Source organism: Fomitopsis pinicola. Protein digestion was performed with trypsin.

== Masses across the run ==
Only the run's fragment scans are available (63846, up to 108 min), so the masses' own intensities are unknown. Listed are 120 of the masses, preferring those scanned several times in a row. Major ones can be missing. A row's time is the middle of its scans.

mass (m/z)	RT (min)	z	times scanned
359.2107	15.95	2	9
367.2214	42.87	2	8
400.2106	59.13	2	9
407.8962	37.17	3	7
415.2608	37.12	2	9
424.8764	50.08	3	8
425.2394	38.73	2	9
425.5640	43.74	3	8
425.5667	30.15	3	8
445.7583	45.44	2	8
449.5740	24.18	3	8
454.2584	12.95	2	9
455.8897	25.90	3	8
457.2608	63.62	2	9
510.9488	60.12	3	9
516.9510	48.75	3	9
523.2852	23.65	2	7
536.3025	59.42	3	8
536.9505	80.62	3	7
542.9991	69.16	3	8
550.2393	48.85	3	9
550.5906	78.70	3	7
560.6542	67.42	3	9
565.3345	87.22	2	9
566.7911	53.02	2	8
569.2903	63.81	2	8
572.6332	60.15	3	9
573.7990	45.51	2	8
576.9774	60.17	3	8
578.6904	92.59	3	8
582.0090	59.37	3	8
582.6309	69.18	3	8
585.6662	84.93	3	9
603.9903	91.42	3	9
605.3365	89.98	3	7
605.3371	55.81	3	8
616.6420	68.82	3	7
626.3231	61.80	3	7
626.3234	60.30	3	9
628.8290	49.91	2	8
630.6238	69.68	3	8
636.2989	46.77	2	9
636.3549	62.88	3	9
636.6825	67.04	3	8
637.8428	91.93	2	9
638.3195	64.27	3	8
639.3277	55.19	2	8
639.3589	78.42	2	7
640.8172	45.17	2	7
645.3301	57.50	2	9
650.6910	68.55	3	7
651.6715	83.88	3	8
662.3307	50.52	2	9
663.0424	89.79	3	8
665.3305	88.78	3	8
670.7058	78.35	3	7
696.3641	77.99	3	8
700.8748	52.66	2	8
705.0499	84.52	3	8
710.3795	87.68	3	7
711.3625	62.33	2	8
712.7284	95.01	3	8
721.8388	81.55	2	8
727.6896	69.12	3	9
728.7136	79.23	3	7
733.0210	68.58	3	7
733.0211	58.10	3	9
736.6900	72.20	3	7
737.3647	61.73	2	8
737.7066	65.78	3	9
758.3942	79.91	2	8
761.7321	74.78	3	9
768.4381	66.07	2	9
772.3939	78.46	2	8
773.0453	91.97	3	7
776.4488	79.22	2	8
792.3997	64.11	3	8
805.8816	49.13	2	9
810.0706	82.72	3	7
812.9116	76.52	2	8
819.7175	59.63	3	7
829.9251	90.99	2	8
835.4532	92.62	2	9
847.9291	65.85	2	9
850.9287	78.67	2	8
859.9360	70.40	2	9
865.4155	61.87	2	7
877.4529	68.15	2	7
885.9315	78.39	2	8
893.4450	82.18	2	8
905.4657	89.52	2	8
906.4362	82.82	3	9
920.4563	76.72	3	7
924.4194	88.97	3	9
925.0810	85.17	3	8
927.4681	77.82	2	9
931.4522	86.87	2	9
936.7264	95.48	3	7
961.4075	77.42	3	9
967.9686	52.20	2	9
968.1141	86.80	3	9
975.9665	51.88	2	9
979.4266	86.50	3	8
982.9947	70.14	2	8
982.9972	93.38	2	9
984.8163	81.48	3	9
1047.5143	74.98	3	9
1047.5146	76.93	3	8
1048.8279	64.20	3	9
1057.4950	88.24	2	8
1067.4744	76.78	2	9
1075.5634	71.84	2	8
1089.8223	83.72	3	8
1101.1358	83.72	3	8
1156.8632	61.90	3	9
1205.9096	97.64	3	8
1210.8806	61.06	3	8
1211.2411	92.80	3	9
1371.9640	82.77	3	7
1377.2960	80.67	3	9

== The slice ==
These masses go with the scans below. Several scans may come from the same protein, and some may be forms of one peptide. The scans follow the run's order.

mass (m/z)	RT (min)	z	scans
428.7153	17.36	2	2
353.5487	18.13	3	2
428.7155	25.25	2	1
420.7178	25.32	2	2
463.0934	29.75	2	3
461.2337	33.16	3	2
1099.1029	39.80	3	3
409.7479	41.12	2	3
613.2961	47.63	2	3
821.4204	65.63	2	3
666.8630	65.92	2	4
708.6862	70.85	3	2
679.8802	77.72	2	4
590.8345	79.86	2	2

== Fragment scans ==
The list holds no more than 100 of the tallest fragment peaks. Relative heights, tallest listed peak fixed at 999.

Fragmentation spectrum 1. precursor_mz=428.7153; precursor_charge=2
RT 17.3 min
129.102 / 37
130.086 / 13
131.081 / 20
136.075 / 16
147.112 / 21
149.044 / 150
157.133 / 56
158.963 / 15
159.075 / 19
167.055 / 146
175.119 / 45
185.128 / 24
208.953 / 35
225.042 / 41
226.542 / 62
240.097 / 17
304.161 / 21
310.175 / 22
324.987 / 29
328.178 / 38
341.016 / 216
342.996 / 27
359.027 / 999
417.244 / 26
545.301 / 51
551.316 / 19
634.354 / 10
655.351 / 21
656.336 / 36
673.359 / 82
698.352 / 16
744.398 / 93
Proposed peptide: GTM[+15.9949]LQYK (90%)
From: NAD-binding protein (FOMPIDRAFT_120251, S8FAK1, Fomitopsis schrenkii)
Fragment matches: y(1) (147.11), y(2) (310.18), y(4) (551.32), y(5) (698.35), b(2) (159.08), y(1)-H2O (129.10), y(1)-NH3 (130.09), y(5)-CH4SO (634.35), a(2) (131.08), Imm-Y (136.08)
Probably co-isolated: LAQQLER [z=2] - y(1) (175.12), b(2) (185.13), y(2) (304.16), y(3) (417.24), y(4) (545.30), y(5) (673.36), y(6) (744.40)

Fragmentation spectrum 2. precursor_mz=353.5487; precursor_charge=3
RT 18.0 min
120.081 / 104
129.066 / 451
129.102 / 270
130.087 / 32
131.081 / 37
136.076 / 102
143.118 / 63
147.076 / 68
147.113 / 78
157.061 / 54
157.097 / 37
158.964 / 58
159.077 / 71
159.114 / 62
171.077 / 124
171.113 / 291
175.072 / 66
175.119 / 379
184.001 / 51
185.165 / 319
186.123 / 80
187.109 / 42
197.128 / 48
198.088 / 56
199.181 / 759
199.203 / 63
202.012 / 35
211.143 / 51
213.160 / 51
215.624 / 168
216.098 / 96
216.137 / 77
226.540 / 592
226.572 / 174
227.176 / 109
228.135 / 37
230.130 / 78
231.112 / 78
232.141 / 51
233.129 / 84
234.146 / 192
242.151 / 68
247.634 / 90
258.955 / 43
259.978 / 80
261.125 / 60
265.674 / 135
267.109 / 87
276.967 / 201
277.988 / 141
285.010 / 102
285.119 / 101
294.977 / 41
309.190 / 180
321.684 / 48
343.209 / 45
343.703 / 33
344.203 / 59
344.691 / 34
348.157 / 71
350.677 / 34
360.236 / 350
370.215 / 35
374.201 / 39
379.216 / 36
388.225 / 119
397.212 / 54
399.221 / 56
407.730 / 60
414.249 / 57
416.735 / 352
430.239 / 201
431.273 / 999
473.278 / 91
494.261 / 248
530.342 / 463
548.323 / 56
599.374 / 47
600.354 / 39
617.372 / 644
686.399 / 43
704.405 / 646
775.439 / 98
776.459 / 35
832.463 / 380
Proposed peptide: ILGASSVAGKR (98%)
From: NAD-binding protein (FOMPIDRAFT_120251, S8FAK1, Fomitopsis schrenkii)
Fragment matches: y(1) (175.12), y(3) (360.24), y(4) (431.27), y(4)++ (216.14), y(5) (530.34), y(5)++ (265.67), y(6) (617.37), y(6)++ (309.19), y(7) (704.41), y(8) (775.44), y(8)++ (388.23), y(9) (832.46), y(9)++ (416.74), y(10)++ (473.28), b(2) (227.18), y(3)-NH3 (343.21), y(4)-NH3 (414.25), y(7)-H2O (686.40), y(7)-H2O++ (343.70), y(8)-H2O++ (379.22), y(9)-H2O++ (407.73), a(2) (199.18), internal-GA (129.07), internal-AS-CO (131.08), internal-LG-CO (143.12), internal-SS-CO (147.08), internal-SS-H2O (157.06), internal-AS (159.08), internal-SV-CO (159.11), internal-LG (171.11), internal-SS (175.07), internal-GK (186.12), internal-SV (187.11), internal-GAS-H2O (198.09), internal-GAS (216.10), internal-VAG (228.14), internal-LGA (242.15)

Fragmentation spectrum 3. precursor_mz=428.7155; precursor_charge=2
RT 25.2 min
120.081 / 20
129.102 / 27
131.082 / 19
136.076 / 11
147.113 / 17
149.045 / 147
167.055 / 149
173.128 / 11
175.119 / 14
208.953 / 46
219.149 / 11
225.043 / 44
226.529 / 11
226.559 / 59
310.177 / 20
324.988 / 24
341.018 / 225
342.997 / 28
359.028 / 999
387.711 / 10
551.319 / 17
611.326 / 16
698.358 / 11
The same precursor as scan 1, but 8 min later. Recurring here: that scan's y(1), y(2), y(4) and y(5).
Proposed peptide: GTM[+15.9949]LQYK (90%)
From: NAD-binding protein (FOMPIDRAFT_120251, S8FAK1, Fomitopsis schrenkii)
Fragment matches: y(1) (147.11), y(2) (310.18), y(4) (551.32), y(5) (698.36), y(1)-H2O (129.10), a(2) (131.08), Imm-Y (136.08)

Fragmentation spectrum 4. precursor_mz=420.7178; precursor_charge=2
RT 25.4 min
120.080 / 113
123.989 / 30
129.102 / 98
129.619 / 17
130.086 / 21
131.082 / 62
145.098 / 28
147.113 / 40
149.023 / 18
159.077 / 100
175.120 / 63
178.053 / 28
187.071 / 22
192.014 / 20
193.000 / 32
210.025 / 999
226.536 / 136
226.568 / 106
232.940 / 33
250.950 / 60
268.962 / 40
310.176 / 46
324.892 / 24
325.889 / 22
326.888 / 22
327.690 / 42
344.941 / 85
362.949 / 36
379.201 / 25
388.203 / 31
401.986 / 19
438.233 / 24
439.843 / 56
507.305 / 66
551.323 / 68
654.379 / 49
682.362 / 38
Compared with scan 1, this peptide measures about 16.00 Da lighter. Recurring here: that scan's b(2), y(1), y(2) and y(4). Shifted by that mass: that scan's y(5) to 682.36.
Proposed peptide: GTMLQYK (90%)
From: NAD-binding protein (FOMPIDRAFT_120251, S8FAK1, Fomitopsis schrenkii)
Fragment matches: y(1) (147.11), y(2) (310.18), y(3) (438.23), y(4) (551.32), y(5) (682.36), b(2) (159.08), y(1)-H2O (129.10), y(1)-NH3 (130.09), a(2) (131.08)

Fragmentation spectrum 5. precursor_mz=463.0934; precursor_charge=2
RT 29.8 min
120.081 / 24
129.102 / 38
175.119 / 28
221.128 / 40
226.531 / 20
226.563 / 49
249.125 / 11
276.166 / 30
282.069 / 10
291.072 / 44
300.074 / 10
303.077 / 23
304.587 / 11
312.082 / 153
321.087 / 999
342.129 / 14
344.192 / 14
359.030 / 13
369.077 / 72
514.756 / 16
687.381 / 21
Proposed peptide: no confident match

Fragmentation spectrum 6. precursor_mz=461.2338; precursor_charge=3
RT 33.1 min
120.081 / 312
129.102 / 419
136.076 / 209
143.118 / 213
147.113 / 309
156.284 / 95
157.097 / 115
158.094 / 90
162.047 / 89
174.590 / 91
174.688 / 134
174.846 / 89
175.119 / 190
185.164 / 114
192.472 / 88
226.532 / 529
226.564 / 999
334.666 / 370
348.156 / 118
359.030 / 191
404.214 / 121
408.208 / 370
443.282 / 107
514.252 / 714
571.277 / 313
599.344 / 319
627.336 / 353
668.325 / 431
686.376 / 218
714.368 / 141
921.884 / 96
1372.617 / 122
Proposed peptide: RGWGGLSPYSSSK (99%)
From: NAD-binding protein (FOMPIDRAFT_120251, S8FAK1, Fomitopsis schrenkii)
Fragment matches: y(1) (147.11), y(4) (408.21), y(5) (571.28), y(6) (668.33), y(6)++ (334.67), b(5) (514.25), b(6) (627.34), b(7) (714.37), y(1)-H2O (129.10), a(6) (599.34), a(7) (686.38), internal-SPY (348.16), Imm-Y (136.08)

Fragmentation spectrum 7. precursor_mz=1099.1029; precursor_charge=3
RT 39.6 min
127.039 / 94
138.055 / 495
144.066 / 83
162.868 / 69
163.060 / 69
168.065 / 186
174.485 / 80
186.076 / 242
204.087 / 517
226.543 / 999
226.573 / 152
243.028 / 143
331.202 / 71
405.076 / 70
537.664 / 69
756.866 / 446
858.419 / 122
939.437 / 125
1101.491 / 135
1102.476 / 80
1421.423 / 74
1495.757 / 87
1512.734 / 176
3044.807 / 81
Proposed peptide: unassigned

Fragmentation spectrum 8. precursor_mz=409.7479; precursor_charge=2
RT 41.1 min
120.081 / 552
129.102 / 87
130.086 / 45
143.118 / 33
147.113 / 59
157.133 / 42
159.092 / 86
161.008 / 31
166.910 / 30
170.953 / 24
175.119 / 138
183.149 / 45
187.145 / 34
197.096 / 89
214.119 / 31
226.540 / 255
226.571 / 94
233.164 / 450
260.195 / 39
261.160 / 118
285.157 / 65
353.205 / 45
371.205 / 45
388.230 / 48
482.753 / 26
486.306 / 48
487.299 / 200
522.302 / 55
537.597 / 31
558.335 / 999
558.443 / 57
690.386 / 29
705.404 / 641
Proposed peptide: IFAVNVR (85%); other (15%)
From: NAD-binding protein (FOMPIDRAFT_120251, S8FAK1, Fomitopsis schrenkii)
Fragment matches: y(1) (175.12), y(3) (388.23), y(4) (487.30), y(5) (558.34), y(6) (705.40), y(6)++ (353.21), b(2) (261.16), y(3)-NH3 (371.21), a(2) (233.16), internal-VN (214.12), internal-AVN (285.16), Imm-F (120.08)

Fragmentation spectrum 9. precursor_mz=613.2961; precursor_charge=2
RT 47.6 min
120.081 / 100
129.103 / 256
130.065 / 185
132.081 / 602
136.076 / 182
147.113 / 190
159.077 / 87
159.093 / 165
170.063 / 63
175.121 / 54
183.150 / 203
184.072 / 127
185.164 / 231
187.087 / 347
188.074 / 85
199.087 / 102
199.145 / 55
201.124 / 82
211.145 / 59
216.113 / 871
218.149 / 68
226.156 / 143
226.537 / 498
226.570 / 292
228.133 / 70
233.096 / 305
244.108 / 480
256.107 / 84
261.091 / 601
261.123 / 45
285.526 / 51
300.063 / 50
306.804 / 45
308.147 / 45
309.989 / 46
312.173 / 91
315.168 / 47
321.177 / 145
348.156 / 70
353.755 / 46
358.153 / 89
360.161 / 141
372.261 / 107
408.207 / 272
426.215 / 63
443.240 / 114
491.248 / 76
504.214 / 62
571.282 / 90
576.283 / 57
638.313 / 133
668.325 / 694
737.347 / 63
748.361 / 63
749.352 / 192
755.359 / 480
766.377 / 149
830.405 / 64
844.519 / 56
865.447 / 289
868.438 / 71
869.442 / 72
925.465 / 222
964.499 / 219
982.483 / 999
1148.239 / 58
Relative to scan 6, the neutral mass is about 156.10 Da lighter. The peaks in common include that scan's y(1), y(4) and y(6). Moved by the same mass: that scan's b(5) to 358.15 (b(4) here).
Proposed peptide: GWGGLSPYSSSK (99%)
From: NAD-binding protein (FOMPIDRAFT_120251, S8FAK1, Fomitopsis schrenkii)
Fragment matches: y(1) (147.11), y(3) (321.18), y(4) (408.21), y(6) (668.33), y(7) (755.36), y(8) (868.44), y(9) (925.47), y(10) (982.48), b(2) (244.11), b(4) (358.15), y(1)-H2O (129.10), y(7)-H2O (737.35), y(8)-NH3++ (426.22), a(2) (216.11), internal-LS (201.12), internal-GGL (228.13), internal-PY (261.12), internal-GGLS (315.17), internal-SPY (348.16), Imm-Y (136.08), Imm-W (159.09), y(8) iso1 (869.44)

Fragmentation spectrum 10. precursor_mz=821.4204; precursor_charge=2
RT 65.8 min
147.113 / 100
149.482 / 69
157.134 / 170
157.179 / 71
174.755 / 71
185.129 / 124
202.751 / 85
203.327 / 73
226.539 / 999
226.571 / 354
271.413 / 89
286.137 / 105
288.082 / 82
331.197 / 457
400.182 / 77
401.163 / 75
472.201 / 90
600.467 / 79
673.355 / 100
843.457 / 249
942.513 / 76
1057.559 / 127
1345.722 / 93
Proposed peptide: LADDGLDVAVNDIPSK (99%)
From: NAD-binding protein (FOMPIDRAFT_120251, S8FAK1, Fomitopsis schrenkii)
Fragment matches: y(1) (147.11), y(3) (331.20), y(6) (673.36), y(8) (843.46), y(9) (942.51), y(10) (1057.56), b(2) (185.13), b(5) (472.20), a(2) (157.13), internal-DDG (288.08), internal-AVND (400.18)

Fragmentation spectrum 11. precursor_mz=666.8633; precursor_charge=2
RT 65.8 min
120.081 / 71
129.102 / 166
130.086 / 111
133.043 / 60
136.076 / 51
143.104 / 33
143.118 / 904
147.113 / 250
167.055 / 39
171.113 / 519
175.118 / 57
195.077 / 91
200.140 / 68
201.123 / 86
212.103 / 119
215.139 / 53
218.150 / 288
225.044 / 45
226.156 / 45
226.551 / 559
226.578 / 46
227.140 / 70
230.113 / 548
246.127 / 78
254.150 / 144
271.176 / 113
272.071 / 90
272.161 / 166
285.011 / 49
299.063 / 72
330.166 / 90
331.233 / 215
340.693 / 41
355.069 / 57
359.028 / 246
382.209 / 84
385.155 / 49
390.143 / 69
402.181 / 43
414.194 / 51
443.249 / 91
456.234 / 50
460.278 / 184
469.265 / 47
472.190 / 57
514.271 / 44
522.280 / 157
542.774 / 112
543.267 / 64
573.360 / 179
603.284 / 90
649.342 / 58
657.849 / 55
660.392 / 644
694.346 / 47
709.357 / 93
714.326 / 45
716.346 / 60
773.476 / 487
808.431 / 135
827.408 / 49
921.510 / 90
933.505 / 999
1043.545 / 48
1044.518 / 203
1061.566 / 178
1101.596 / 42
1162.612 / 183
Proposed peptide: GLTQC[+57.0215]LSLELAK (85%); GLTQC[+57.0215]LSIELAK (15%)
I/L variants: identical fragment masses.
From: NAD-binding protein (FOMPIDRAFT_120251, S8FAK1, Fomitopsis schrenkii)
Fragment matches, taking the likeliest candidate: y(1) (147.11), y(2) (218.15), y(3) (331.23), y(4) (460.28), y(5) (573.36), y(6) (660.39), y(7) (773.48), y(8) (933.51), y(9) (1061.57), y(10) (1162.61), b(2) (171.11), b(3) (272.16), y(1)-H2O (129.10), y(1)-NH3 (130.09), y(2)-H2O (200.14), y(2)-NH3 (201.12), y(4)-NH3 (443.25), y(9)-H2O (1043.55), y(9)-H2O++ (522.28), b(3)-H2O (254.15), b(4)-H2O (382.21), a(2) (143.12), internal-TQ-H2O (212.10), internal-LT (215.14), internal-TQ (230.11), internal-SLE (330.17), internal-TQC[+57.0215] (390.14), internal-QC[+57.0215]L (402.18), Imm-C(cam) (133.04)

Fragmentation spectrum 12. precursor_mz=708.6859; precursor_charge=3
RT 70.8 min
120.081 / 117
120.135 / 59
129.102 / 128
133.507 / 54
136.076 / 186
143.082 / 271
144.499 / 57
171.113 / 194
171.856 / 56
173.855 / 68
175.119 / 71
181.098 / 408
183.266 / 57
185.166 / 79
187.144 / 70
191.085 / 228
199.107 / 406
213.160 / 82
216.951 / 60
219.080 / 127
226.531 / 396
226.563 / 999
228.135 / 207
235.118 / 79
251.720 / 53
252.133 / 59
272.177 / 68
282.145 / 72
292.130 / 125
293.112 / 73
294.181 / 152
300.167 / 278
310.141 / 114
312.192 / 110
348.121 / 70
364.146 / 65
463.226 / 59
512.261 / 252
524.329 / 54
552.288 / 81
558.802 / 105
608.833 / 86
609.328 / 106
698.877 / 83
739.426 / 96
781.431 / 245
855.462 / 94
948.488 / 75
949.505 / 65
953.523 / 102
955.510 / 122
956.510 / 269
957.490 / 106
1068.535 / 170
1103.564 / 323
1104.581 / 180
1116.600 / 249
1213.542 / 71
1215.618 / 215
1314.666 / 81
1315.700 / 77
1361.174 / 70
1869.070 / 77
Proposed peptide: SMEYSVIVFDTAPTGHTLR (90%)
From: ArsA/GET3 Anion-transporting ATPase-like domain-containing protein (FOMPIDRAFT_1031682, S8E3V1, Fomitopsis schrenkii)
Fragment matches: y(1) (175.12), y(7) (781.43), y(9) (953.52), y(10) (1068.54), y(11) (1215.62), y(12) (1314.67), b(2) (219.08), b(3) (348.12), a(2) (191.09), Imm-F (120.08), Imm-Y (136.08)

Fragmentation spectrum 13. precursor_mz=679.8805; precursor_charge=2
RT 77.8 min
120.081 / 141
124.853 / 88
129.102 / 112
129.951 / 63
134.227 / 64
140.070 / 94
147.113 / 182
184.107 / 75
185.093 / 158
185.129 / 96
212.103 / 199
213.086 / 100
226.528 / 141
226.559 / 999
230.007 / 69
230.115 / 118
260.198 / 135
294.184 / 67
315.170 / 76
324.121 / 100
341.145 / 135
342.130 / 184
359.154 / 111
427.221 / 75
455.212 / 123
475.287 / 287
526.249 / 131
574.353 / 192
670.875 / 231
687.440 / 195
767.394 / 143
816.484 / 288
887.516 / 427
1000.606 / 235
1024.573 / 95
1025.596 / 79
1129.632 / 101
Proposed peptide: QTELAELVSQIK (99%)
From: NAD-binding protein (FOMPIDRAFT_120251, S8FAK1, Fomitopsis schrenkii)
Fragment matches: y(1) (147.11), y(2) (260.20), y(4) (475.29), y(5) (574.35), y(6) (687.44), y(7) (816.48), y(8) (887.52), y(9) (1000.61), y(10) (1129.63), b(2) (230.12), b(3) (359.15), y(1)-H2O (129.10), b(2)-H2O (212.10), b(2)-NH3 (213.09), b(3)-H2O (341.15), b(3)-NH3 (342.13), b(4)-NH3 (455.21), b(5)-NH3 (526.25), b(7)-H2O (767.39), prec-H2O++ (670.88), internal-LA (185.13)

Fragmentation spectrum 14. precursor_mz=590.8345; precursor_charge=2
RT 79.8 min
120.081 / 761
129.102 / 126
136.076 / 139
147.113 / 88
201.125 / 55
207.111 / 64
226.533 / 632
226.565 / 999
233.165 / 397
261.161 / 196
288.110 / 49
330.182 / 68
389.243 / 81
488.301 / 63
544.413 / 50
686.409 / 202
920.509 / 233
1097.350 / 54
Proposed peptide: FLSFPTVLEK (99%)
From: ArsA/GET3 Anion-transporting ATPase-like domain-containing protein (FOMPIDRAFT_1031682, S8E3V1, Fomitopsis schrenkii)
Fragment matches: y(1) (147.11), y(3) (389.24), y(4) (488.30), y(6) (686.41), y(8) (920.51), b(2) (261.16), y(1)-H2O (129.10), b(3)-H2O (330.18), a(2) (233.17), internal-LS (201.13), Imm-F (120.08)

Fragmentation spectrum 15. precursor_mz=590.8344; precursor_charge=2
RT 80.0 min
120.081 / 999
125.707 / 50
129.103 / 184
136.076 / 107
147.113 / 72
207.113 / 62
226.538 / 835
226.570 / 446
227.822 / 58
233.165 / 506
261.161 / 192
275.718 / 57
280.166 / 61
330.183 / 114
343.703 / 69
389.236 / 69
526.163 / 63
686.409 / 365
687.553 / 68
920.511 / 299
The same precursor as scan 14 and at about the same time. Recurring here: that scan's b(2), y(1), y(3), y(6) and y(8).
Proposed peptide: FLSFPTVLEK (90%)
From: ArsA/GET3 Anion-transporting ATPase-like domain-containing protein (FOMPIDRAFT_1031682, S8E3V1, Fomitopsis schrenkii)
Fragment matches: y(1) (147.11), y(3) (389.24), y(6) (686.41), y(8) (920.51), b(2) (261.16), y(1)-H2O (129.10), b(3)-H2O (330.18), a(2) (233.17), Imm-F (120.08)

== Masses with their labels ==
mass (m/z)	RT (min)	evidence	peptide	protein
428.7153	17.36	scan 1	GTM[+15.9949]LQYK	NAD-binding protein (S8FAK1)
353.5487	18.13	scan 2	ILGASSVAGKR	NAD-binding protein (S8FAK1)
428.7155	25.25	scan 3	GTM[+15.9949]LQYK	NAD-binding protein (S8FAK1)
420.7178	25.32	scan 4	GTMLQYK	NAD-binding protein (S8FAK1)
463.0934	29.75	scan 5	unlabelled	-
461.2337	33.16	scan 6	RGWGGLSPYSSSK	NAD-binding protein (S8FAK1)
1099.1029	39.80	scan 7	unlabelled	-
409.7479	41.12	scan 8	IFAVNVR	NAD-binding protein (S8FAK1)
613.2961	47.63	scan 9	GWGGLSPYSSSK	NAD-binding protein (S8FAK1)
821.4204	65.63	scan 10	LADDGLDVAVNDIPSK	NAD-binding protein (S8FAK1)
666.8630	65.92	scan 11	GLTQC[+57.0215]LSLELAK	NAD-binding protein (S8FAK1)
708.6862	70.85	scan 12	SMEYSVIVFDTAPTGHTLR	ArsA/GET3 Anion-transporting ATPase-like domain-containing protein (S8E3V1)
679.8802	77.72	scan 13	QTELAELVSQIK	NAD-binding protein (S8FAK1)
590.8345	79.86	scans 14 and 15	FLSFPTVLEK	ArsA/GET3 Anion-transporting ATPase-like domain-containing protein (S8E3V1)

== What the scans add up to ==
- Scans 1, 2, 3, 4, 6, 8, 9, 10, 11 and 13: 8 peptides of NAD-binding protein (FOMPIDRAFT_120251, S8FAK1, Fomitopsis schrenkii). These scans cover residues 25-52, 111-124, 139-161 and 166-177 of its 248 residues.
- Scans 12, 14 and 15: 2 peptides of ArsA/GET3 Anion-transporting ATPase-like domain-containing protein (FOMPIDRAFT_1031682, S8E3V1, Fomitopsis schrenkii). These scans cover residues 135-163 of its 326 residues.